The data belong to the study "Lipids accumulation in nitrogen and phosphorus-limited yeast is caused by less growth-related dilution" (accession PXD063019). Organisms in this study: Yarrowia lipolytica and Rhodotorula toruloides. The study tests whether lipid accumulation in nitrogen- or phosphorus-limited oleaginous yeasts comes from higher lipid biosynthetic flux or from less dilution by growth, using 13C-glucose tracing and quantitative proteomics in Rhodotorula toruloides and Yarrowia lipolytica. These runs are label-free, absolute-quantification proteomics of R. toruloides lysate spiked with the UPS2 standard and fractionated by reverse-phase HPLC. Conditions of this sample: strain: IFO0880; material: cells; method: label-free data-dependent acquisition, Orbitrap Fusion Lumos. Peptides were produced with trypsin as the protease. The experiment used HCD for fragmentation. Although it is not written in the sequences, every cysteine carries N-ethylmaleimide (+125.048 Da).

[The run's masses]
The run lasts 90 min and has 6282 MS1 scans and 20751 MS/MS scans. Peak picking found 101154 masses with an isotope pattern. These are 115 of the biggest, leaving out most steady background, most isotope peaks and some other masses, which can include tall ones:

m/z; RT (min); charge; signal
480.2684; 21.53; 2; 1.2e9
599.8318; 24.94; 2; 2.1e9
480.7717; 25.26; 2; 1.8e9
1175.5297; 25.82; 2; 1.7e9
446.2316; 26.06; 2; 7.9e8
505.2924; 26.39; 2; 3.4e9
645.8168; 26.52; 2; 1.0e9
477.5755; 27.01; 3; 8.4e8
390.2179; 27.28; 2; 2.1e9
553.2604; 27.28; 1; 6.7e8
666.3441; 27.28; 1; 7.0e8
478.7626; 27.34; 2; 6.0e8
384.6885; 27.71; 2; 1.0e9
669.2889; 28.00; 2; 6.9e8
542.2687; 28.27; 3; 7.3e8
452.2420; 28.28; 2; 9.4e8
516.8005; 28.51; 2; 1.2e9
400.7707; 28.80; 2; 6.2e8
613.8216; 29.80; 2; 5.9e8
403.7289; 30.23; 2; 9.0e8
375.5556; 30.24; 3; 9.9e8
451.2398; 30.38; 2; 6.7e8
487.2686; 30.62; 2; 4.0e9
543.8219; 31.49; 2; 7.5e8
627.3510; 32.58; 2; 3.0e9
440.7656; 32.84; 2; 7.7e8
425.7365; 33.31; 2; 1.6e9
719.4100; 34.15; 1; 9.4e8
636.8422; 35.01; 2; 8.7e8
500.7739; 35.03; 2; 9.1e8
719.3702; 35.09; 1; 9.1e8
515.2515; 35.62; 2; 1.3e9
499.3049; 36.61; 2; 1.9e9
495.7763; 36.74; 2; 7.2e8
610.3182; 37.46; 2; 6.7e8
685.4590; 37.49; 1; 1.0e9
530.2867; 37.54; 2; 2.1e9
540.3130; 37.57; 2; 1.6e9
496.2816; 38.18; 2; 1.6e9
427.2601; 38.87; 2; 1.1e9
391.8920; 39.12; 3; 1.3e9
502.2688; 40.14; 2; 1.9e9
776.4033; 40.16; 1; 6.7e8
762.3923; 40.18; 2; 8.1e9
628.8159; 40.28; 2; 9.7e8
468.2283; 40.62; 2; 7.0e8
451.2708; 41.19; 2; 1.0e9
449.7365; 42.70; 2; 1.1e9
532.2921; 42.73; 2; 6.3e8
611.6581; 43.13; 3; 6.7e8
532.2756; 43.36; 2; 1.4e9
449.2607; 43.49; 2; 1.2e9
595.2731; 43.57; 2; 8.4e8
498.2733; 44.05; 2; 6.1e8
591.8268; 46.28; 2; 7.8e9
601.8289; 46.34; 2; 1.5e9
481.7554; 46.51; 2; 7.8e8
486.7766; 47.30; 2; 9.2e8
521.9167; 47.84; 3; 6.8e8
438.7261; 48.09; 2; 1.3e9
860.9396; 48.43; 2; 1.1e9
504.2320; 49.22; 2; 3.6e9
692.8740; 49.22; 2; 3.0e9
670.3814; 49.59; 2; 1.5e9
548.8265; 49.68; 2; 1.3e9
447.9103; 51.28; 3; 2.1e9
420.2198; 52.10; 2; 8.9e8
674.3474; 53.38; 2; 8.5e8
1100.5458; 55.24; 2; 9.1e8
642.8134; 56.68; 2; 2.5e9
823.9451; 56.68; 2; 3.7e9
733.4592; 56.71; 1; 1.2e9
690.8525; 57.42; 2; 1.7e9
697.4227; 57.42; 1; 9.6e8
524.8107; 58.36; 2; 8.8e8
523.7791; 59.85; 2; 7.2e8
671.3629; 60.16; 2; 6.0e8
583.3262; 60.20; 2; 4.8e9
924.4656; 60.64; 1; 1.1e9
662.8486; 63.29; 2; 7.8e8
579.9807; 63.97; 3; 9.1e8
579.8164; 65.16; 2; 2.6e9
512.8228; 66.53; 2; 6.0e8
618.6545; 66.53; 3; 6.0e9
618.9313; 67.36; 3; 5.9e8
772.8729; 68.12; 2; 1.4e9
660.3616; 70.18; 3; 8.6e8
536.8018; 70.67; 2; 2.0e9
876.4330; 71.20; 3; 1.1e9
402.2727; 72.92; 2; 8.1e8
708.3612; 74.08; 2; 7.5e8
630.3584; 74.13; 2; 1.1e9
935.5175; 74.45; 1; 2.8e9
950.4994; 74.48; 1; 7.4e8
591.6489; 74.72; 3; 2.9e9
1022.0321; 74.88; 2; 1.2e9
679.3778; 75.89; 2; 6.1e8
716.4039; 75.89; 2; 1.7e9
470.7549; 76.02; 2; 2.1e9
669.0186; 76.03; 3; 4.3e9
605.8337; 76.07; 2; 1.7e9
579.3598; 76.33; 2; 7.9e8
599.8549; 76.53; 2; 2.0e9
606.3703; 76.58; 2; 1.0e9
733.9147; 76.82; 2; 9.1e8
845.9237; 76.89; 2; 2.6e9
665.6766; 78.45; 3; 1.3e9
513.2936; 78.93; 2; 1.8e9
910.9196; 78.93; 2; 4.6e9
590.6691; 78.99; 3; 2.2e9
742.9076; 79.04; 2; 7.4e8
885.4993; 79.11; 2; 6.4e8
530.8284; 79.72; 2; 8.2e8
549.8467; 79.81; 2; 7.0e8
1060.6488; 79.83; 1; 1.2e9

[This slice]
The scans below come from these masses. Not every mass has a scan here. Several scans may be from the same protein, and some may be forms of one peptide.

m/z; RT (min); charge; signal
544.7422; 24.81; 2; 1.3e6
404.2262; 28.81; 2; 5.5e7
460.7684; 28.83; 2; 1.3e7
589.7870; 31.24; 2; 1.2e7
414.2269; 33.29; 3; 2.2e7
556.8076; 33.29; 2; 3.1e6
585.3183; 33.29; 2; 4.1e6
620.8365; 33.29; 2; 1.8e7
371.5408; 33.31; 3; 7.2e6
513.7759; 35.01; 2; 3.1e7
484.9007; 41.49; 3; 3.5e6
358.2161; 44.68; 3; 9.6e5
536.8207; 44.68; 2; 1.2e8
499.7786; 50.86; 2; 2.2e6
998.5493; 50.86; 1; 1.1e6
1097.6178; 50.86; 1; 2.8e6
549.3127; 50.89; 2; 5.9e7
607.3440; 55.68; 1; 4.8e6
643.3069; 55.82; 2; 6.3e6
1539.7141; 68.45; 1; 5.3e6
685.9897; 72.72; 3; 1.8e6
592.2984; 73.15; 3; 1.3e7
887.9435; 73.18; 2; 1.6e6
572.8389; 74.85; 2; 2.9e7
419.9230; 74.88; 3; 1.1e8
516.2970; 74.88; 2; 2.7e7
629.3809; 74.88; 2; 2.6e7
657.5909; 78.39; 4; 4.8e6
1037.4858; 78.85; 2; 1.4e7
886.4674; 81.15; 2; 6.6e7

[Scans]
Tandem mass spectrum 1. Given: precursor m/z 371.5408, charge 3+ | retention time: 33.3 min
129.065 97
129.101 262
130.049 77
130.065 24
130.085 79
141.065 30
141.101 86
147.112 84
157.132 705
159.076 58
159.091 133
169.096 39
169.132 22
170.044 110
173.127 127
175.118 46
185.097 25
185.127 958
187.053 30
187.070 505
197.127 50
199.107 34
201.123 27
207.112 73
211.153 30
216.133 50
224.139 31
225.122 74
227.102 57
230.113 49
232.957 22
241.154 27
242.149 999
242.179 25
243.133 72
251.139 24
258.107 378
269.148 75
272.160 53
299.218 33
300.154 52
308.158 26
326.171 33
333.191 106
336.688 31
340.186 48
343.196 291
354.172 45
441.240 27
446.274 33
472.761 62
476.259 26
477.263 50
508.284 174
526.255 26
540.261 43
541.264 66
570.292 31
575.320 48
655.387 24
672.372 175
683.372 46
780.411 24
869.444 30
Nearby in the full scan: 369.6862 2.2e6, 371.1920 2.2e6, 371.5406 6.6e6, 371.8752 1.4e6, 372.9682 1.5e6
Assignments: y1 = 147.112, y2 = 333.191, y3 = 446.274, y4 = 575.320, y5 = 672.372, y5^2 = 336.688, y8^2 = 472.761, y9^2 = 508.284, b2 = 169.096, b5 = 441.240, b8 = 780.411, y1-H2O = 129.101, y1-NH3 = 130.085, a2 = 141.101, imm(W) = 159.091
Candidate: PAGSKPEIWK (prob. 99%)
From: RHTO0S08e04786g1_1 (RHTO0S_08e04786g, A0A061B9W5)

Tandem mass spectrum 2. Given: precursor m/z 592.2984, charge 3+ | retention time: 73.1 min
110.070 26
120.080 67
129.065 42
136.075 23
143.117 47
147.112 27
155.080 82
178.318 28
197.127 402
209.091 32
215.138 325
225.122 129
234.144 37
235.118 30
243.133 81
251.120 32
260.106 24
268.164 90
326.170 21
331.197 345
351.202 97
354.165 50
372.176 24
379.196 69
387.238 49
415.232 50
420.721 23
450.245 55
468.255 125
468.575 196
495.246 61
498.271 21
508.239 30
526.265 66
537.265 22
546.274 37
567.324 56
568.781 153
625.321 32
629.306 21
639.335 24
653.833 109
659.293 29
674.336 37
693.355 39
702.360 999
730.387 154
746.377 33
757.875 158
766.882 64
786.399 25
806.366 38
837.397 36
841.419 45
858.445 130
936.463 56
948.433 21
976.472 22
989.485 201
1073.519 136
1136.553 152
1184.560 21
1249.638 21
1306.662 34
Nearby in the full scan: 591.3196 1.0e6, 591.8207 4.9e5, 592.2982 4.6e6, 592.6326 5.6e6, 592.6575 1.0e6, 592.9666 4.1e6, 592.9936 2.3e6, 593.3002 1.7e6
Assignments: y1 = 147.112, y2 = 234.144, y3 = 331.197, y4 = 468.255, y5 = 567.324, y6 = 730.387, y7 = 858.445, y8 = 989.485, y8^2 = 495.246, y9 = 1136.553, y9^2 = 568.781, y10 = 1249.638, y10^2 = 625.321, y11 = 1306.662, y11^2 = 653.833, y12^2 = 702.360, y12^3 = 468.575, y13^2 = 766.882, b2 = 243.133, b3 = 372.176, b6 = 639.335, b7 = 786.399, y4-H2O = 450.245, y7-NH3 = 841.419, y7-H2O^2 = 420.721, y12-H2O^2 = 693.355, y13-H2O^2 = 757.875, b2-H2O = 225.122, b3-H2O = 354.165, b5-H2O = 508.239, a2 = 215.138, int PG = 155.080, int HP = 235.118, int MQ = 260.106, int PGL = 268.164, int PGLF = 415.232, int PGLFM = 546.274, int PGLFMQ = 674.336, imm(H) = 110.070, imm(F) = 120.080, imm(Y) = 136.075
Candidate: EIEPGLFMQYVHPSK (prob. 99%)
From: BY PROTMAP: gi|342319282|gb|EGU11231.1| Metallopeptidase MepB [Rhodotorula glutinis ATCC 204091] (FGENESH: predicted gene_1.795, A0A0K3C5I1)

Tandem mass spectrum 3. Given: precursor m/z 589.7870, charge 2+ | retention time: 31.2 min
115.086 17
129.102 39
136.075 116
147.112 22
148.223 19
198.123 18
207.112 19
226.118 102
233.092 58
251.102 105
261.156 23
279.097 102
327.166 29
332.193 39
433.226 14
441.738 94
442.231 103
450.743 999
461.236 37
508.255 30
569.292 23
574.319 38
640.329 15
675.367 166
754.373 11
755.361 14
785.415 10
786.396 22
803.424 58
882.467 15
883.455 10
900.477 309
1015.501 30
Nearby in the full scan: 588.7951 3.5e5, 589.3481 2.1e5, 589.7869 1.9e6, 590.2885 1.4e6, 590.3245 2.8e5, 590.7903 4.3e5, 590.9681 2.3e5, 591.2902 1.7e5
Assignments: y1 = 147.112, y2 = 261.156, y3 = 332.193, y4 = 461.236, y5 = 574.319, y6 = 675.367, y7 = 803.424, y8 = 900.477, y8^2 = 450.743, y9 = 1015.501, y9^2 = 508.255, b2 = 279.097, y1-H2O = 129.102, y7-H2O = 785.415, y7-NH3 = 786.396, y8-H2O = 882.467, y8-NH3 = 883.455, y8-H2O^2 = 441.738, y8-NH3^2 = 442.231, a2 = 251.102, int PQ-CO = 198.123, int PQ = 226.118, int PQT = 327.166, int PQTLE = 569.292, int PQTLEA = 640.329, imm(Y) = 136.075
Candidate: YDPQTLEANK (prob. 99%)
From: Endoglucanase (Rt10032_c19g6193, A0A511KQM3)

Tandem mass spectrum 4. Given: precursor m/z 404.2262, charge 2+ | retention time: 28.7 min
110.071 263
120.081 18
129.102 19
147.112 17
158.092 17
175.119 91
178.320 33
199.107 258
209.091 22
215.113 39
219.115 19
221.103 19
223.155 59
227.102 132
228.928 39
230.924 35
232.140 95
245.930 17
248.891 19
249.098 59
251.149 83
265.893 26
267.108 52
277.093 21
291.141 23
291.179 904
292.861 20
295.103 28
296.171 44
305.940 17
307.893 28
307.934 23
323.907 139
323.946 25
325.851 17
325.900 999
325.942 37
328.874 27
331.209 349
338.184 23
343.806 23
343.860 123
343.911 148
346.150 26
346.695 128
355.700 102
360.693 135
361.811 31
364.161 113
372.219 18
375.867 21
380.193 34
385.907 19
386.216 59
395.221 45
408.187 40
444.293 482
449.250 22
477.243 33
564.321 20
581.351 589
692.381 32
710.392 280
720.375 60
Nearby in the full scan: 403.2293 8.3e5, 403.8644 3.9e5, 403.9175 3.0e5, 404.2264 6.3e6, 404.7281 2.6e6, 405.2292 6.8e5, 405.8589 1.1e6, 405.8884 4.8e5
Assignments: y1 = 175.119, y2 = 232.140, y3 = 331.209, y4 = 444.293, y5 = 581.351, y5^2 = 291.179, y6 = 710.392, y6^2 = 355.700, b2 = 227.102, b3 = 364.161, b4 = 477.243, y1-NH3 = 158.092, y2-NH3 = 215.113, y5-NH3 = 564.321, y6-H2O = 692.381, y6-H2O^2 = 346.695, b2-H2O = 209.091, b3-H2O = 346.150, a2 = 199.107, a4 = 449.250, p-H2O^2 = 395.221, int HL-CO = 223.155, int EH-H2O = 249.098, int HL = 251.149, int EH = 267.108, int EHL = 380.193, imm(H) = 110.071
Candidate: PEHLVGR (prob. 99%)
From: GMP synthase [glutamine-hydrolyzing] (AAT19DRAFT_15756, A0A2T0A4T3)

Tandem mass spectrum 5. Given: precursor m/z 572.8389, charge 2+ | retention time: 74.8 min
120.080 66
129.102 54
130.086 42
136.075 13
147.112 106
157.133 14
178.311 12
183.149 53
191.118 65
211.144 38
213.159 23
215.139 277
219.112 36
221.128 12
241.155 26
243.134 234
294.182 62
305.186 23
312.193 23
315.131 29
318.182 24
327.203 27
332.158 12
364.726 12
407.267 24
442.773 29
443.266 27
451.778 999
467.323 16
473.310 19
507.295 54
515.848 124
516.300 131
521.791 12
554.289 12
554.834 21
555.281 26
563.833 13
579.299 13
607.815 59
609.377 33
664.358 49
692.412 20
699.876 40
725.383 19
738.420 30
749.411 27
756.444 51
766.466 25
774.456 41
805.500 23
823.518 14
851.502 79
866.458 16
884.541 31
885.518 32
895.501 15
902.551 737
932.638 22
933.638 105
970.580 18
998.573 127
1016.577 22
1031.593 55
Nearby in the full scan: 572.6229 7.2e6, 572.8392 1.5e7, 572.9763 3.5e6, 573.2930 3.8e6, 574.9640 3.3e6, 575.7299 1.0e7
Assignments: y1 = 147.112, y2 = 294.182, y3 = 407.267, y5 = 692.412, y6 = 805.500, y7 = 902.551, y7^2 = 451.778, y8 = 1031.593, y8^2 = 516.300, b2 = 243.134, b5 = 609.377, b5^2 = 305.186, b6 = 738.420, b7 = 851.502, b8 = 998.573, y1-H2O = 129.102, y1-NH3 = 130.086, y7-H2O = 884.541, y7-NH3 = 885.518, y7-H2O^2 = 442.773, y7-NH3^2 = 443.266, y8-H2O^2 = 507.295, a2 = 215.139, a3 = 312.193, a8 = 970.580, p-H2O^2 = 563.833, int PL-CO = 183.149, int PL = 211.144, int PLRELF = 756.444, imm(F) = 120.080
Candidate: IEPLRELFK (prob. 99%)
From: GMP synthase [glutamine-hydrolyzing] (AAT19DRAFT_15756, A0A2T0A4T3)

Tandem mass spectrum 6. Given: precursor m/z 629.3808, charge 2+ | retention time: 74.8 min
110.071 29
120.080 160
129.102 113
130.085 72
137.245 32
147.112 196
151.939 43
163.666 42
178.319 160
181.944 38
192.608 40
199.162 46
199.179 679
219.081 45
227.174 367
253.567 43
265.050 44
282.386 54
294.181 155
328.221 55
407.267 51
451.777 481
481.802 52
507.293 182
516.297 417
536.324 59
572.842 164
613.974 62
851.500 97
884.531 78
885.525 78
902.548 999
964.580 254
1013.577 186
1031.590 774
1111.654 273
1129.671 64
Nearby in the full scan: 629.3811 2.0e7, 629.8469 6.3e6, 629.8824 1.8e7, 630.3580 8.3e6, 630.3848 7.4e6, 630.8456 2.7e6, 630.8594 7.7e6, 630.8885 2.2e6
Against scan 5, the neutral mass is about 113.08 Da heavier. The peaks in common include scan 5's y1, y2, y3, y7, y7^2, y8 and y8^2. Moved by the same mass: scan 5's b6 to 851.500 (b7 here), b7 to 964.580 (b8 here), b8 to 1111.654 (b9 here).
Assignments: y1 = 147.112, y2 = 294.181, y3 = 407.267, y7 = 902.548, y7^2 = 451.777, y8 = 1031.590, y8^2 = 516.297, y9^2 = 572.842, b2 = 227.174, b7 = 851.500, b8 = 964.580, b9 = 1111.654, y1-H2O = 129.102, y1-NH3 = 130.085, y7-H2O = 884.531, y7-NH3 = 885.525, y8-H2O = 1013.577, y8-H2O^2 = 507.293, a2 = 199.179, a3 = 328.221, imm(F) = 120.080
Candidate: LIEPLRELFK (prob. 99%)
From: GMP synthase [glutamine-hydrolyzing] (AAT19DRAFT_15756, A0A2T0A4T3)

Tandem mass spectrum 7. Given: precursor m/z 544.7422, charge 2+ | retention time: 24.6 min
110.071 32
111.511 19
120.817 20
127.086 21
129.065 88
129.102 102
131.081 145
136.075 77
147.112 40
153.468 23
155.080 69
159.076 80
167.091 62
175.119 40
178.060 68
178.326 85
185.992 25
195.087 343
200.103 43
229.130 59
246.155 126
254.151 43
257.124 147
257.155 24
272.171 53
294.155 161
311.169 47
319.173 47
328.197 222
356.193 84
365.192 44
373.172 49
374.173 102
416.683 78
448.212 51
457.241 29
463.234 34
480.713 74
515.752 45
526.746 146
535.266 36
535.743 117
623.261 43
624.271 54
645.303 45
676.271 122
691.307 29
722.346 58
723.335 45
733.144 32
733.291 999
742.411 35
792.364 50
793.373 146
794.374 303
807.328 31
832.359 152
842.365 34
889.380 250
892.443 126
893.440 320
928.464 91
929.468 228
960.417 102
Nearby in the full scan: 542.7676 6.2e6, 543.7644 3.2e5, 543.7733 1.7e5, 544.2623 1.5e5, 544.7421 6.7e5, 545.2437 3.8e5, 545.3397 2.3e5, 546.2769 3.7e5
Assignments: y1 = 175.119, y3 = 319.173, y4 = 448.212, y5 = 676.271, y6 = 733.291, y7 = 832.359, y7^2 = 416.683, y8 = 889.380, y9 = 960.417, y9^2 = 480.713, b2 = 129.065, b3 = 200.103, b4 = 257.124, b5 = 356.193, b7-H2O = 623.261, a4 = 229.130, a5 = 328.197
Candidate: GAAGVGCESGR (prob. 99%)
From: RHTO0S02e02542g1_1 (RHTO0S_02e02542g, A0A061AFY3)

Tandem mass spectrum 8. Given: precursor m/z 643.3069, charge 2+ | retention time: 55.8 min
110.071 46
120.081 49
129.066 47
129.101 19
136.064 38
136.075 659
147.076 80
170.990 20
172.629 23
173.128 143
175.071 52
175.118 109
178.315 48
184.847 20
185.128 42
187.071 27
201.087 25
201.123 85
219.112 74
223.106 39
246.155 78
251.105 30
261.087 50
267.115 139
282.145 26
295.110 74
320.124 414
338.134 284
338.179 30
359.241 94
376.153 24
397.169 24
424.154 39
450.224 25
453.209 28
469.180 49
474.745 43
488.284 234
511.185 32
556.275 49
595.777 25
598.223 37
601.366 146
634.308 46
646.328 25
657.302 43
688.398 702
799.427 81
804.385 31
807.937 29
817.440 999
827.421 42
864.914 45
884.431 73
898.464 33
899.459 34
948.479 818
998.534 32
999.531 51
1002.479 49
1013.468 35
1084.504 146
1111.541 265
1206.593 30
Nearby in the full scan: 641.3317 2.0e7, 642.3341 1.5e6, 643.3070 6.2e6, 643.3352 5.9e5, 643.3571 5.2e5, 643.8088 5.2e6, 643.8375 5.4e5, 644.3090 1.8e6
Assignments: y1 = 175.118, y2 = 246.155, y3 = 359.241, y4 = 488.284, y5 = 601.366, y6 = 688.398, y7 = 817.440, y8 = 948.479, y8^2 = 474.745, y9 = 1111.541, y9^2 = 556.275, b2 = 175.071, b3 = 338.134, b4 = 469.180, b5 = 598.223, y7-H2O = 799.427, b3-H2O = 320.124, a2 = 147.076, p-H2O^2 = 634.308, int SI-CO = 173.128, int LA = 185.128, int SI = 201.123, int YM-CO = 267.115, int YM = 295.110, int YME = 424.154, int SYME = 511.185, imm(Y) = 136.075
Candidate: SSYMESIELAR (prob. 99%)
From: aminodeoxychorismate synthase (AAT19DRAFT_13669, A0A2T0AC74)

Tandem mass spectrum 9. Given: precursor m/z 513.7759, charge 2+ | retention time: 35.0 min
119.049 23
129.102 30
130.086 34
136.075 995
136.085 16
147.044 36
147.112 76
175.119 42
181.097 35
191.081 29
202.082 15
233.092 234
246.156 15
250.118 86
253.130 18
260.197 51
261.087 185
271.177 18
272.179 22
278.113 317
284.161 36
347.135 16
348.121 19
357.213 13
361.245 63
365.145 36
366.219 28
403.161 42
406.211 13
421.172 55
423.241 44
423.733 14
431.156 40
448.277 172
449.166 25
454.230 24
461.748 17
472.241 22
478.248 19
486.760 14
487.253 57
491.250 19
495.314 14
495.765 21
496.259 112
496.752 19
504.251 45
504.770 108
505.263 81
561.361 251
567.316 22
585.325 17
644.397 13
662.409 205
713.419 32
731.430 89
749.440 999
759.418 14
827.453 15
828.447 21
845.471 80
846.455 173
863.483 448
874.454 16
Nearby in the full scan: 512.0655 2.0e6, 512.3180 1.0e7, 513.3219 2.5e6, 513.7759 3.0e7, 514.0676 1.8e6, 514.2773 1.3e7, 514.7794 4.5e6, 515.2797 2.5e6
Assignments: y1 = 147.112, y2 = 260.197, y3 = 361.245, y4 = 448.277, y5 = 561.361, y6 = 662.409, y7 = 749.440, y8 = 863.483, b2 = 278.113, b3 = 365.145, y1-H2O = 129.102, y1-NH3 = 130.086, y5-H2O^2 = 272.179, y6-H2O = 644.397, y7-H2O = 731.430, y7-H2O^2 = 366.219, y8-H2O = 845.471, y8-NH3 = 846.455, y8-H2O^2 = 423.241, y8-NH3^2 = 423.733, b2-NH3 = 261.087, b3-H2O = 347.135, b3-NH3 = 348.121, b4-NH3 = 449.166, a2 = 250.118, p-H2O^2 = 504.770, p-NH3^2 = 505.263, int NS = 202.082, imm(Y) = 136.075
Candidate: YNSTLSTLK (prob. 99%)
From: Histone-lysine N-methyltransferase, H3 lysine-79 specific (FGENESH: predicted gene_6.47, A0A0K3CBZ1)

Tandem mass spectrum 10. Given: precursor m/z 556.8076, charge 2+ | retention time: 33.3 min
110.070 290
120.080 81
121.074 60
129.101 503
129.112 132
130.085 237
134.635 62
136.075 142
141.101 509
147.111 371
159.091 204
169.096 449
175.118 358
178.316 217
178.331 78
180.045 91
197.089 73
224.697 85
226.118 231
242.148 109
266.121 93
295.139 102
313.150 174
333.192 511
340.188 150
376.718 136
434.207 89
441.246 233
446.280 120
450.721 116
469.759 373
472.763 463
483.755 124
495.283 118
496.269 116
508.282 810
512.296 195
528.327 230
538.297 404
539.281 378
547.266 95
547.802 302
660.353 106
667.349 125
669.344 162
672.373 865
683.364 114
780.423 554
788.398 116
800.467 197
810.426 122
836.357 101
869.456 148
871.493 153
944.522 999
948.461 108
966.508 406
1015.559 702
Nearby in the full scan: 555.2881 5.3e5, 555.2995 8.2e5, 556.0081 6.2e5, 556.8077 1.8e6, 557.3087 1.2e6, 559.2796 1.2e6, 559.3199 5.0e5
Same neutral mass as scan 1, in a different charge state and at about the same time. Shared peaks include scan 1's b5, b8, y1, y2, y3, y5, y8^2 and y9^2.
Assignments: y1 = 147.111, y2 = 333.192, y3 = 446.280, y5 = 672.373, y6 = 800.467, y8 = 944.522, y8^2 = 472.763, y9 = 1015.559, y9^2 = 508.282, b2 = 169.096, b3 = 226.118, b4 = 313.150, b5 = 441.246, b6 = 538.297, b7 = 667.349, b8 = 780.423, b9 = 966.508, b9^2 = 483.755, y1-H2O = 129.101, y1-NH3 = 130.085, b4-H2O = 295.139, a2 = 141.101, p-H2O^2 = 547.802, int PEI = 340.188, imm(W) = 159.091
Candidate: PAGSKPEIWK (prob. 99%)
From: RHTO0S08e04786g1_1 (RHTO0S_08e04786g, A0A061B9W5)

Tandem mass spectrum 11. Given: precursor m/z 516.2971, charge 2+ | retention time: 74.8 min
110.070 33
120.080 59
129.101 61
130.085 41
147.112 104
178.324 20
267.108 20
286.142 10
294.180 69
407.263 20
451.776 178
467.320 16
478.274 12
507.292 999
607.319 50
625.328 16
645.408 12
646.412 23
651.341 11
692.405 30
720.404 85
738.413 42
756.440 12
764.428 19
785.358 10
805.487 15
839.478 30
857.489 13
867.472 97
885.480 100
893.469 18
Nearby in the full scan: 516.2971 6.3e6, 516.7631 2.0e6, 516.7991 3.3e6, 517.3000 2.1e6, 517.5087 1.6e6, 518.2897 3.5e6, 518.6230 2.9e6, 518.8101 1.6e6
Relative to scan 5, this peptide measures about 113.08 Da lighter. Shared peaks include that scan's y1, y2, y3, y5, y6 and y7^2. Moved by the same mass: scan 5's b6 to 625.328 (b5 here), b7 to 738.413 (b6 here), b8 to 885.480 (b7 here).
Assignments: y1 = 147.112, y2 = 294.180, y3 = 407.263, y5 = 692.405, y6 = 805.487, y7^2 = 451.776, b5 = 625.328, b6 = 738.413, b7 = 885.480, y1-H2O = 129.101, y1-NH3 = 130.085, b4-H2O = 478.274, b5-H2O = 607.319, b6-H2O = 720.404, b7-H2O = 867.472, a7 = 857.489, p-H2O^2 = 507.292, int PLRELF = 756.440, imm(F) = 120.080
Candidate: EPLRELFK (prob. 99%)
From: GMP synthase [glutamine-hydrolyzing] (AAT19DRAFT_15756, A0A2T0A4T3)

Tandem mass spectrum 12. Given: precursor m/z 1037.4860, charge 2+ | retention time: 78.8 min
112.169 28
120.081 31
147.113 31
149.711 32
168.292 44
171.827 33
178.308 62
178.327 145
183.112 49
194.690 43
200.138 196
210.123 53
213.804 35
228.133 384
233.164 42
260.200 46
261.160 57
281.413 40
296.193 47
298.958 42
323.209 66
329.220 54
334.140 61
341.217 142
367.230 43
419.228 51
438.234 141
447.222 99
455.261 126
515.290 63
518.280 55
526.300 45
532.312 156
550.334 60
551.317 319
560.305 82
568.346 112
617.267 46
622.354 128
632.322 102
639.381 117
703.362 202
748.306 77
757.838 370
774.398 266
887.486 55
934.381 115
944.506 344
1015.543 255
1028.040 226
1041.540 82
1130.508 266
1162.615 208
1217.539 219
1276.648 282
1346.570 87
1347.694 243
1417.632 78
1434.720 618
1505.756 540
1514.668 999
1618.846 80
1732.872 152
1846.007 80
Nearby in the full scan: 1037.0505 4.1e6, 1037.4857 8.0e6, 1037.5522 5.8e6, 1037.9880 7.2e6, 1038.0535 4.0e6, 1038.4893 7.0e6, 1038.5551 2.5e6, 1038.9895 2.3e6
Assignments: y6 = 748.306, y7 = 934.381, y9 = 1130.508, y10 = 1217.539, y11 = 1346.570, y12 = 1417.632, y13 = 1514.668, y13^2 = 757.838, b2 = 261.160, b4 = 447.222, b5 = 560.305, b10 = 1041.540, a2 = 233.164, a4 = 419.228, a5 = 532.312, int FEG = 334.140, imm(F) = 120.081
Candidate: LFEGLPAESPVWM[Oxidation]SHSDR (prob. 99%)
From: GMP synthase [glutamine-hydrolyzing] (AAT19DRAFT_15756, A0A2T0A4T3)

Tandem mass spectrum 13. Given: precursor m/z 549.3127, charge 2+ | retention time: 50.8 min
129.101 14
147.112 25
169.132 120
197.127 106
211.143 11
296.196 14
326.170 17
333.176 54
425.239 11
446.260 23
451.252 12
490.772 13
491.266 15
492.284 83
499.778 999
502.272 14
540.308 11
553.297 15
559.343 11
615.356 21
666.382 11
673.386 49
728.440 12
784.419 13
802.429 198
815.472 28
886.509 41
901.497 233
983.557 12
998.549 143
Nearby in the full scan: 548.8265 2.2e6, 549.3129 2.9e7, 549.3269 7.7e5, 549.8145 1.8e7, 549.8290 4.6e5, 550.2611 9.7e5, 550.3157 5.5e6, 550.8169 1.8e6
Assignments: y1 = 147.112, y3 = 333.176, y4 = 446.260, y5 = 559.343, y6 = 673.386, y7 = 802.429, y8 = 901.497, y8^2 = 451.252, y9 = 998.549, y9^2 = 499.778, b2 = 197.127, b3 = 296.196, b4 = 425.239, y1-H2O = 129.101, y7-H2O = 784.419, y9-H2O^2 = 490.772, y9-NH3^2 = 491.266, a2 = 169.132, p-H2O^2 = 540.308, int PVE = 326.170, int PVENL = 553.297, int PVENLI = 666.382
Candidate: VPVENLIGEK (prob. 99%)
From: Putative acyl-CoA dehydrogenase (FGENESH: predicted gene_3.214, A0A0K3CB97)
Another precursor seems to contribute: LPASLLQAQR/2 at m/z 548.83, with b2 = 211.143, y4 = 502.272, y5 = 615.356, y6 = 728.440, y7 = 815.472, y8 = 886.509, y9 = 983.557

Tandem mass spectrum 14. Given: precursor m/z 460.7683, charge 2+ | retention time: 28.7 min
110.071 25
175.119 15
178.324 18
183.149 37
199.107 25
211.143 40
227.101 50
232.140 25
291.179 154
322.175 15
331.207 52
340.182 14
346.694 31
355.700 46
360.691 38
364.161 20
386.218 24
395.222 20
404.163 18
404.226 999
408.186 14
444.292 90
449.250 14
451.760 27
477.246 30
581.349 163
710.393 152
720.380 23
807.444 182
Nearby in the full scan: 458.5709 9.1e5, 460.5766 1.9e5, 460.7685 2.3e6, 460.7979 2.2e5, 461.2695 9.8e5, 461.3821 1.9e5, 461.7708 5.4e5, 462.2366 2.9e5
Against scan 4, the neutral mass is about 113.08 Da heavier. The two peak together, so the shorter may have broken off the longer in the ion source. Shared peaks include that scan's y1, y2, y3, y4, y5, y5^2, y6 and y6^2. Shifted by that mass: that scan's b2 to 340.182 (b3 here), b3 to 477.246 (b4 here).
Assignments: y1 = 175.119, y2 = 232.140, y3 = 331.207, y4 = 444.292, y5 = 581.349, y5^2 = 291.179, y6 = 710.393, y6^2 = 355.700, y7 = 807.444, y7^2 = 404.226, b2 = 211.143, b3 = 340.182, b4 = 477.246, y6-H2O^2 = 346.694, y7-H2O^2 = 395.222, b3-H2O = 322.175, a2 = 183.149, a4 = 449.250, p-H2O^2 = 451.760, int PE-CO = 199.107, int PE = 227.101, int PEH = 364.161, imm(H) = 110.071
Candidate: IPEHLVGR (prob. 99%)
From: GMP synthase [glutamine-hydrolyzing] (AAT19DRAFT_15756, A0A2T0A4T3)

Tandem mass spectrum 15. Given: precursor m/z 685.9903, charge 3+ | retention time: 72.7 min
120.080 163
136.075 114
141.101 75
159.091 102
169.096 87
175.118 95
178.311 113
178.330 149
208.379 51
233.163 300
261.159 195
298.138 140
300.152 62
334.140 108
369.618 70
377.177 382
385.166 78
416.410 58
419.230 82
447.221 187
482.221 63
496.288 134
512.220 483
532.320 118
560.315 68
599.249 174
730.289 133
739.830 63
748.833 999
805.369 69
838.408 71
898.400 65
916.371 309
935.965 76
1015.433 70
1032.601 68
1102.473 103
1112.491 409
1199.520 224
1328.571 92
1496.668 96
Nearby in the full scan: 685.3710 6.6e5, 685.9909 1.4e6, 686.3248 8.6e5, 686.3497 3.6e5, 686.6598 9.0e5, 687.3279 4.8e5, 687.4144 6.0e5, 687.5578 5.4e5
Relative to scan 12, the neutral mass is about 18.01 Da lighter. Shared peaks include that scan's b2, b4 and b5. Shifted by that mass: that scan's y6 to 730.289, y7 to 916.371, y9 to 1112.491, y10 to 1199.520, y11 to 1328.571.
Assignments: y1 = 175.118, y3 = 377.177, y5 = 599.249, y6 = 730.289, y7 = 916.371, y8 = 1015.433, y9 = 1112.491, y10 = 1199.520, y11 = 1328.571, y13 = 1496.668, y13^2 = 748.833, y14^2 = 805.369, y16^2 = 898.400, b2 = 261.159, b4 = 447.221, b5 = 560.315, y4-H2O = 512.220, y13-H2O^2 = 739.830, a2 = 233.163, a4 = 419.230, int PA-CO = 141.101, int PA = 169.096, int PAE = 298.138, int EGL = 300.152, int FEG = 334.140, int PAESP = 482.221, imm(F) = 120.080, imm(W) = 159.091
Candidate: LFEGLPAESPVWMS[Dehydrated]H[Oxidation]SDR (prob. 85%); or none of these (prob. 15%)
From: GMP synthase [glutamine-hydrolyzing] (AAT19DRAFT_15756, A0A2T0A4T3)

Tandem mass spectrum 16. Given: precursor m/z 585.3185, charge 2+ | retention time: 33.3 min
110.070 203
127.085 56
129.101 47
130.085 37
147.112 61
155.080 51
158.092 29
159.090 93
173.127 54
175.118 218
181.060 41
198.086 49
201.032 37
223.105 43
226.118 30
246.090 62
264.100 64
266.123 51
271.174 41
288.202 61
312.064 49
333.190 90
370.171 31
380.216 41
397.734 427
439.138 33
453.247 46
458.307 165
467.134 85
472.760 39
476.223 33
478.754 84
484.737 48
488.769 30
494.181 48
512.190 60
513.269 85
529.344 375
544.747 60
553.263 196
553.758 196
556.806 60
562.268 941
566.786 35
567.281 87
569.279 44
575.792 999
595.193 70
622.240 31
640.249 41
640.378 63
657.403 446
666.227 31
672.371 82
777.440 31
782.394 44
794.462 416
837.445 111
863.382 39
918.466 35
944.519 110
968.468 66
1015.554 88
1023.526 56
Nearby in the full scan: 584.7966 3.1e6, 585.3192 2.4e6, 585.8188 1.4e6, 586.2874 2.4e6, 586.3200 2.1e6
Relative to scan 10, this peptide measures about 57.02 Da heavier. The two peak together, so the shorter may have broken off the longer in the ion source. Shared peaks include scan 10's y1, y2, y5, y8, y8^2 and y9. Shifted by that mass: scan 10's b2 to 226.118 (b3 here), b4 to 370.171 (b5 here), b8 to 837.445 (b9 here), b9 to 1023.526 (b10 here).
Assignments: y1 = 147.112, y2 = 333.190, y5 = 672.371, y8 = 944.519, y8^2 = 472.760, y9 = 1015.554, y10^2 = 556.806, b2 = 155.080, b3 = 226.118, b5 = 370.171, b9 = 837.445, b10 = 1023.526, y1-H2O = 129.101, y1-NH3 = 130.085, a2 = 127.085, imm(W) = 159.090
Candidate: GPAGSKPEIWK (prob. 85%); or none of these (prob. 15%)
From: RHTO0S08e04786g1_1 (RHTO0S_08e04786g, A0A061B9W5)

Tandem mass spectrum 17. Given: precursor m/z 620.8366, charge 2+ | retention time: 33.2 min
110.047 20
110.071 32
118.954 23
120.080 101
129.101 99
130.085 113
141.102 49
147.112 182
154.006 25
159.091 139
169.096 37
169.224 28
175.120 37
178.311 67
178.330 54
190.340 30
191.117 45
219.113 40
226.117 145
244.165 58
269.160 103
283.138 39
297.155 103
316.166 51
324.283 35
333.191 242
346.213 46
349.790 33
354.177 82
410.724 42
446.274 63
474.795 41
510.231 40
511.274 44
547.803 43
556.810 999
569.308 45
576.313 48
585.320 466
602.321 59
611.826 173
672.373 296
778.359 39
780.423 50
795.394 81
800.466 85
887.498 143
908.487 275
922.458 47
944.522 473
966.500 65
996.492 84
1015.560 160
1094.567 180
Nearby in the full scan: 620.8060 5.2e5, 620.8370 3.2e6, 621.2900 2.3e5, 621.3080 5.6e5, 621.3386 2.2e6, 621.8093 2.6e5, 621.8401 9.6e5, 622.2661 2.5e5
Relative to scan 16, this peptide measures about 71.04 Da heavier. The two peak together, so the shorter may have broken off the longer in the ion source. Shared peaks include scan 16's y1, y2, y5, y8, y9 and y10^2. Moved by the same mass: that scan's b2 to 226.117 (b3 here), b3 to 297.155 (b4 here), b9 to 908.487 (b10 here), b10 to 1094.567 (b11 here).
Assignments: y1 = 147.112, y2 = 333.191, y3 = 446.274, y5 = 672.373, y6 = 800.466, y7 = 887.498, y8 = 944.522, y9 = 1015.560, y10^2 = 556.810, y11^2 = 585.320, b3 = 226.117, b4 = 297.155, b5 = 354.177, b7 = 569.308, b9 = 795.394, b10 = 908.487, b11 = 1094.567, y1-H2O = 129.101, y1-NH3 = 130.085, y2-NH3 = 316.166, y10-H2O^2 = 547.803, y11-H2O^2 = 576.313, a4 = 269.160, p-H2O^2 = 611.826, int PA-CO = 141.102, int PA = 169.096, int GPAG = 283.138, imm(W) = 159.091
Candidate: AGPAGSKPEIWK (prob. 99%)
From: RHTO0S08e04786g1_1 (RHTO0S_08e04786g, A0A061B9W5)

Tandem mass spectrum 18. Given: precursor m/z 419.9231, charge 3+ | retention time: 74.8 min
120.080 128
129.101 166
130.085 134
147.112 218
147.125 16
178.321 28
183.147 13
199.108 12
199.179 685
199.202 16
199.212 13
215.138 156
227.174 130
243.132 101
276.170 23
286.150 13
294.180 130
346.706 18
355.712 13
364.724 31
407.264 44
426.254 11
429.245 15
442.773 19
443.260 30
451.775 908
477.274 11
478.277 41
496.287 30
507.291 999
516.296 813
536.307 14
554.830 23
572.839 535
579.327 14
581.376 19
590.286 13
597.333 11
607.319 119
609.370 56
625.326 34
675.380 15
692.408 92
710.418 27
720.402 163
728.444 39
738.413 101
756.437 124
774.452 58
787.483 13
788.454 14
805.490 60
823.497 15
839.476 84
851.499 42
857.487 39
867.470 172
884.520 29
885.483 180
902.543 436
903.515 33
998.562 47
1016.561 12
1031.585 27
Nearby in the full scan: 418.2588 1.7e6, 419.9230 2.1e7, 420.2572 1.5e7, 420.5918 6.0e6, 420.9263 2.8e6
Same neutral mass as scan 6, in a different charge state and at about the same time. Recurring here: that scan's y1, y2, y3, y7, y7^2, y8, y8^2 and y9^2.
Assignments: y1 = 147.112, y2 = 294.180, y3 = 407.264, y4 = 536.307, y5 = 692.408, y5^2 = 346.706, y6 = 805.490, y7 = 902.543, y7^2 = 451.775, y8 = 1031.585, y8^2 = 516.296, y9^2 = 572.839, b2 = 227.174, b7 = 851.499, b7^2 = 426.254, y1-H2O = 129.101, y1-NH3 = 130.085, y2-H2O = 276.170, y5-NH3 = 675.380, y6-H2O = 787.483, y7-H2O^2 = 442.773, y7-NH3^2 = 443.260, y8-H2O^2 = 507.291, a2 = 199.179, a7 = 823.497, int IE-CO = 215.138, int IE = 243.132, int RE = 286.150, int EPLR = 496.287, int PLREL = 609.370, int PLRELF = 756.437, imm(F) = 120.080
Candidate: LIEPLRELFK (prob. 99%)
From: GMP synthase [glutamine-hydrolyzing] (AAT19DRAFT_15756, A0A2T0A4T3)

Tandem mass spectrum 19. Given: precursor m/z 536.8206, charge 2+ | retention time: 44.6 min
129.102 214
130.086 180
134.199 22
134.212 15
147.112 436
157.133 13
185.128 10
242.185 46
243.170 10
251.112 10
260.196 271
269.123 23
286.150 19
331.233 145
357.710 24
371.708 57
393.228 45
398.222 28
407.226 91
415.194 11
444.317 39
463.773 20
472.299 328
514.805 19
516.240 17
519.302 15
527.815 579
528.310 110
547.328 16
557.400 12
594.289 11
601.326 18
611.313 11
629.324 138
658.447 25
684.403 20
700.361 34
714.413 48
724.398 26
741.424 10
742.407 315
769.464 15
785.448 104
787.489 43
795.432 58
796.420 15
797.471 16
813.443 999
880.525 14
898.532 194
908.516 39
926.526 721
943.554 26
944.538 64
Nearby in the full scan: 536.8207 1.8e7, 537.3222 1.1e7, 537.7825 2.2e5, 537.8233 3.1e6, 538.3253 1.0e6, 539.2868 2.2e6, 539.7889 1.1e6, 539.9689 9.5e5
Assignments: y1 = 147.112, y2 = 260.196, y3 = 331.233, y4 = 444.317, y5 = 557.400, y6 = 658.447, y7 = 787.489, y8^2 = 472.299, b2 = 286.150, b3 = 415.194, b4 = 516.240, b5 = 629.324, b6 = 742.407, b6^2 = 371.708, b7 = 813.443, b7^2 = 407.226, b8 = 926.526, b8^2 = 463.773, y1-H2O = 129.102, y1-NH3 = 130.086, y2-H2O = 242.185, y2-NH3 = 243.170, b2-NH3 = 269.123, b5-H2O = 611.313, b6-H2O = 724.398, b7-H2O = 795.432, b7-NH3 = 796.420, b7-H2O^2 = 398.222, b8-H2O = 908.516, a5 = 601.326, a6 = 714.413, a7 = 785.448, a8 = 898.532, p-H2O^2 = 527.815, p-NH3^2 = 528.310, int LA-CO = 157.133, int LA = 185.128
Candidate: ERETLLALK (prob. 99%)
From: BY PROTMAP: gi|342319282|gb|EGU11231.1| Metallopeptidase MepB [Rhodotorula glutinis ATCC 204091] (FGENESH: predicted gene_1.795, A0A0K3C5I1)

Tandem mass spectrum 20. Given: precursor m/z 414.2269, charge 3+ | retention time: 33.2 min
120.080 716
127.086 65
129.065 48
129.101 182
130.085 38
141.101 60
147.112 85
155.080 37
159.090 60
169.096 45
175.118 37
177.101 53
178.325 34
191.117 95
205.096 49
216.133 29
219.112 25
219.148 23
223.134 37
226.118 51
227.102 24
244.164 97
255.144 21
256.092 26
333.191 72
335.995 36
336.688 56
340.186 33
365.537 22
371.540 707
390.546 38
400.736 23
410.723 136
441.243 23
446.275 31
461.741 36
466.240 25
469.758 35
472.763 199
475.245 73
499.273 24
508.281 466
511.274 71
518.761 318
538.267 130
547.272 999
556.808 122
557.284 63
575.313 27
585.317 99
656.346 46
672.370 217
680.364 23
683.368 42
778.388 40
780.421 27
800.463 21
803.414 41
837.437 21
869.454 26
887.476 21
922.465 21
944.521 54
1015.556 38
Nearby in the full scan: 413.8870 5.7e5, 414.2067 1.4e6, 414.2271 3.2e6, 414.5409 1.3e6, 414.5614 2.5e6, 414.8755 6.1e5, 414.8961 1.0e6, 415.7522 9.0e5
Same neutral mass as scan 17, in a different charge state and at about the same time. Shared peaks include scan 17's y2, y3, y5, y6, y8, y9, y10^2 and y11^2.
Assignments: y1 = 147.112, y2 = 333.191, y3 = 446.275, y4 = 575.313, y5 = 672.370, y5^2 = 336.688, y6 = 800.463, y6^2 = 400.736, y8 = 944.521, y8^2 = 472.763, y9 = 1015.556, y9^2 = 508.281, y10^2 = 556.808, y10^3 = 371.540, y11^2 = 585.317, y11^3 = 390.546, b2 = 129.065, b3 = 226.118, y1-H2O = 129.101, y1-NH3 = 130.085, y9-H2O^2 = 499.273, int PEI = 340.186, int PAGSK = 441.243, imm(W) = 159.090
Candidate: AGPAGSKPEIWK (prob. 99%)
From: RHTO0S08e04786g1_1 (RHTO0S_08e04786g, A0A061B9W5)

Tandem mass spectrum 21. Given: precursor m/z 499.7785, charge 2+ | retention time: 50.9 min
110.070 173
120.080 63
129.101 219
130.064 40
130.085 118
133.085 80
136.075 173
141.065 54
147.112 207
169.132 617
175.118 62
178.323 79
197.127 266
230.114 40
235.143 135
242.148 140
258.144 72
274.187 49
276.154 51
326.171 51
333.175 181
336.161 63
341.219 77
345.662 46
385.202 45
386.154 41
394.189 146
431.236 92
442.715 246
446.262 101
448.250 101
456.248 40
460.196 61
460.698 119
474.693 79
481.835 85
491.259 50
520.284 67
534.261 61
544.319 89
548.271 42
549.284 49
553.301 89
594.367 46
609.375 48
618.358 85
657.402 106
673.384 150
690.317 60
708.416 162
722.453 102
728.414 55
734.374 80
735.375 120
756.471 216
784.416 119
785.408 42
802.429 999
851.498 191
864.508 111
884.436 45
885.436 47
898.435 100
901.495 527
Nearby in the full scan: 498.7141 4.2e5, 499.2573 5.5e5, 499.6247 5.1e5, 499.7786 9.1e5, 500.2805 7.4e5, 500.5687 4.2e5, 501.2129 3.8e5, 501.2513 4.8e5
Relative to scan 13, the neutral mass is about 99.07 Da lighter. Recurring here: scan 13's y1, y3, y4, y6, y7 and y8. Moved by the same mass: scan 13's b3 to 197.127 (b2 here), b4 to 326.171 (b3 here).
Assignments: y1 = 147.112, y2 = 276.154, y3 = 333.175, y4 = 446.262, y6 = 673.384, y7 = 802.429, y8 = 901.495, b2 = 197.127, b3 = 326.171, b5 = 553.301, y1-H2O = 129.101, y1-NH3 = 130.085, y2-H2O = 258.144, y7-H2O = 784.416, y7-NH3 = 785.408, a2 = 169.132, p-NH3^2 = 491.259, int NLI = 341.219
Candidate: PVENLIGEK (prob. 99%)
From: Putative acyl-CoA dehydrogenase (FGENESH: predicted gene_3.214, A0A0K3CB97)

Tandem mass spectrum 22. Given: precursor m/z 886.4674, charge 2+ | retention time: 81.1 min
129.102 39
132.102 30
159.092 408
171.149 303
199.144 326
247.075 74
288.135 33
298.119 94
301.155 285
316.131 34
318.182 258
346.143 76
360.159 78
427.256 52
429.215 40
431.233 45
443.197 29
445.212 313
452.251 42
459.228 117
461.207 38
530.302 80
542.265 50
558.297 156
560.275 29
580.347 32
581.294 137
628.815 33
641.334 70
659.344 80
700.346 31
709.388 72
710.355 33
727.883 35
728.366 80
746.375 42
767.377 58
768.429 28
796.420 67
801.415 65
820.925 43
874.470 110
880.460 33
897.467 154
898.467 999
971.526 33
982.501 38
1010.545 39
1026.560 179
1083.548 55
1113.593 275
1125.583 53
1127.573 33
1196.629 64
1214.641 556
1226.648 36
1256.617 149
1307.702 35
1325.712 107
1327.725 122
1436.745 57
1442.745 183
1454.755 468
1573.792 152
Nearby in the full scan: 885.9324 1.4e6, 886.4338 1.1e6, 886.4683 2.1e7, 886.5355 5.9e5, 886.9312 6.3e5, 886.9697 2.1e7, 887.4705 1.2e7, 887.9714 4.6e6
Assignments: y1 = 132.102, y2 = 318.182, y7 = 801.415, y8 = 898.467, y9 = 1026.560, y10 = 1113.593, y11 = 1214.641, y12 = 1327.725, y13 = 1442.745, y14 = 1573.792, b2 = 199.144, b4 = 445.212, b5 = 558.297, b6 = 659.344, b7 = 746.375, b8 = 874.470, b9 = 971.526, b12 = 1226.648, b13 = 1325.712, b14 = 1454.755, b14^2 = 727.883, b15^2 = 820.925, y3-H2O = 429.215, y8-H2O = 880.460, y11-H2O = 1196.629, b6-H2O = 641.334, b7-H2O = 728.366, b13-H2O = 1307.702, b14-H2O = 1436.745, a2 = 171.149, a5 = 530.302, int MD = 247.075, int EW-CO = 288.135, int EW-H2O = 298.119, int EW = 316.131, int VMD = 346.143, int MDI = 360.159, int PPGTV = 452.251, int VMDI = 459.228, int MDIT = 461.207, int PPGTVE = 581.294, imm(W) = 159.092
Candidate: VVMDITSKPPGTVEWL (prob. 99%)
From: GMP synthase [glutamine-hydrolyzing] (AAT19DRAFT_15756, A0A2T0A4T3)

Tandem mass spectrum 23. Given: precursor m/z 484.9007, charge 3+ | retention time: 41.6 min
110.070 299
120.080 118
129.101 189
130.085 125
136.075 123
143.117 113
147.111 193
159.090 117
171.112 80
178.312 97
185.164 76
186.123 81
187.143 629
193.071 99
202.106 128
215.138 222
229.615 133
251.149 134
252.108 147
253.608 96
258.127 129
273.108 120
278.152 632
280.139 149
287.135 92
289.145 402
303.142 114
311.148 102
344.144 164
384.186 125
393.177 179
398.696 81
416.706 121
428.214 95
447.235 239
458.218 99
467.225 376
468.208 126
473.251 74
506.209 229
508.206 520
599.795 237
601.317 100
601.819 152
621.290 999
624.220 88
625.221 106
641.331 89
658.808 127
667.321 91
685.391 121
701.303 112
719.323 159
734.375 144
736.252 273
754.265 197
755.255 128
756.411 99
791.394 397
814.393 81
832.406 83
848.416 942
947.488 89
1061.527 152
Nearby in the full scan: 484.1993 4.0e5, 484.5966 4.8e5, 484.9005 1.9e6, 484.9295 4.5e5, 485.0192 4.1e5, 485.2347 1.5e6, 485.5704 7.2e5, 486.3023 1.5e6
Assignments: y1 = 147.111, y2 = 278.152, y3 = 393.177, y4 = 508.206, y5 = 621.290, y5^2 = 311.148, y6 = 734.375, y7 = 791.394, y8 = 848.416, y9 = 947.488, y10 = 1061.527, y11^2 = 599.795, b4 = 506.209, b4^2 = 253.608, b5^2 = 303.142, b7 = 719.323, b8 = 832.406, b8^2 = 416.706, b9^2 = 473.251, y1-H2O = 129.101, y1-NH3 = 130.085, y12-H2O^2 = 667.321, b7-H2O = 701.303, b8-H2O = 814.393, int GL-CO = 143.117, int GL = 171.112, int HN = 252.108, int LDD = 344.144, imm(H) = 110.070
Candidate: TH[Oxidation]HNVGGLLDDMK (prob. 70%); or THH[Oxidation]NVGGLLDDMK (prob. 5%); or none of these (prob. 25%)
Positional isomers that this scan does not fully resolve.
From: GMP synthase [glutamine-hydrolyzing] (AAT19DRAFT_15756, A0A2T0A4T3), if the peptide is right

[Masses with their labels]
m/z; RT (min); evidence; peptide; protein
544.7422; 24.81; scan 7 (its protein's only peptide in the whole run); GAAGVGCESGR; RHTO0S02e02542g1_1 (A0A061AFY3) (rests on one peptide)
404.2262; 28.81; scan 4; PEHLVGR; GMP synthase [glutamine-hydrolyzing] (A0A2T0A4T3)
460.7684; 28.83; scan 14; IPEHLVGR; GMP synthase [glutamine-hydrolyzing] (A0A2T0A4T3)
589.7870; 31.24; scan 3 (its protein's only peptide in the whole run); YDPQTLEANK; Endoglucanase (A0A511KQM3) (rests on one peptide)
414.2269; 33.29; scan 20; AGPAGSKPEIWK; RHTO0S08e04786g1_1 (A0A061B9W5)
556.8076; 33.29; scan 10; PAGSKPEIWK; RHTO0S08e04786g1_1 (A0A061B9W5)
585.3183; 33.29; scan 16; GPAGSKPEIWK; RHTO0S08e04786g1_1 (A0A061B9W5)
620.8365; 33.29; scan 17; AGPAGSKPEIWK; RHTO0S08e04786g1_1 (A0A061B9W5)
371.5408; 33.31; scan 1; PAGSKPEIWK; RHTO0S08e04786g1_1 (A0A061B9W5)
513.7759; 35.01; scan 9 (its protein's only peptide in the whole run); YNSTLSTLK; Histone-lysine N-methyltransferase, H3 lysine-79 specific (A0A0K3CBZ1) (rests on one peptide)
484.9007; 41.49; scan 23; TH[Oxidation]HNVGGLLDDMK (uncertain); GMP synthase [glutamine-hydrolyzing] (A0A2T0A4T3), if the peptide is right
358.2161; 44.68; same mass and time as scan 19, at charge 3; ERETLLALK; BY PROTMAP: gi|342319282|gb|EGU11231.1| Metallopeptidase MepB [Rhodotorula glutinis ATCC 204091] (A0A0K3C5I1)
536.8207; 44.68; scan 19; ERETLLALK; BY PROTMAP: gi|342319282|gb|EGU11231.1| Metallopeptidase MepB [Rhodotorula glutinis ATCC 204091] (A0A0K3C5I1)
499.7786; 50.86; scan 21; PVENLIGEK; Putative acyl-CoA dehydrogenase (A0A0K3CB97)
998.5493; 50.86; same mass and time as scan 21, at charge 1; PVENLIGEK; Putative acyl-CoA dehydrogenase (A0A0K3CB97)
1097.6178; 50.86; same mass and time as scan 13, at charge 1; VPVENLIGEK; Putative acyl-CoA dehydrogenase (A0A0K3CB97)
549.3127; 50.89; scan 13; VPVENLIGEK; Putative acyl-CoA dehydrogenase (A0A0K3CB97)
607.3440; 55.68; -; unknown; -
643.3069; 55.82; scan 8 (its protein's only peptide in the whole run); SSYMESIELAR; aminodeoxychorismate synthase (A0A2T0AC74) (rests on one peptide)
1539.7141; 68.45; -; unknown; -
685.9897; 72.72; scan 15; LFEGLPAESPVWMS[Dehydrated]H[Oxidation]SDR; GMP synthase [glutamine-hydrolyzing] (A0A2T0A4T3)
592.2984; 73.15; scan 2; EIEPGLFMQYVHPSK; BY PROTMAP: gi|342319282|gb|EGU11231.1| Metallopeptidase MepB [Rhodotorula glutinis ATCC 204091] (A0A0K3C5I1)
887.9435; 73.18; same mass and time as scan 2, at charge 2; EIEPGLFMQYVHPSK; BY PROTMAP: gi|342319282|gb|EGU11231.1| Metallopeptidase MepB [Rhodotorula glutinis ATCC 204091] (A0A0K3C5I1)
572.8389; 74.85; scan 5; IEPLRELFK; GMP synthase [glutamine-hydrolyzing] (A0A2T0A4T3)
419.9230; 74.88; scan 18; LIEPLRELFK; GMP synthase [glutamine-hydrolyzing] (A0A2T0A4T3)
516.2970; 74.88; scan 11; EPLRELFK; GMP synthase [glutamine-hydrolyzing] (A0A2T0A4T3)
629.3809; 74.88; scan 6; LIEPLRELFK; GMP synthase [glutamine-hydrolyzing] (A0A2T0A4T3)
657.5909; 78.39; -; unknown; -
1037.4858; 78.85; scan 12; LFEGLPAESPVWM[Oxidation]SHSDR; GMP synthase [glutamine-hydrolyzing] (A0A2T0A4T3)
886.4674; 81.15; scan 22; VVMDITSKPPGTVEWL; GMP synthase [glutamine-hydrolyzing] (A0A2T0A4T3)

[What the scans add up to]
- Scans 1, 10, 16, 17 and 20: 3 peptides of RHTO0S08e04786g1_1 (RHTO0S_08e04786g, A0A061B9W5). These scans cover residues 34-45 of its 90 residues.
- Scans 2 and 19: 2 peptides of BY PROTMAP: gi|342319282|gb|EGU11231.1| Metallopeptidase MepB [Rhodotorula glutinis ATCC 204091] (FGENESH: predicted gene_1.795, A0A0K3C5I1). These scans cover residues 134-148 and 369-377 of its 1268 residues.
- Scans 4, 5, 6, 11, 12, 14, 15, 18 and 22: 7 peptides of GMP synthase [glutamine-hydrolyzing] (AAT19DRAFT_15756, A0A2T0A4T3). These scans cover residues 152-169, 406-415, 427-434 and 544-559 of its 559 residues. Scan 23 may belong here too.
- Scans 13 and 21: 2 peptides of Putative acyl-CoA dehydrogenase (FGENESH: predicted gene_3.214, A0A0K3CB97). These scans cover residues 256-265 of its 434 residues.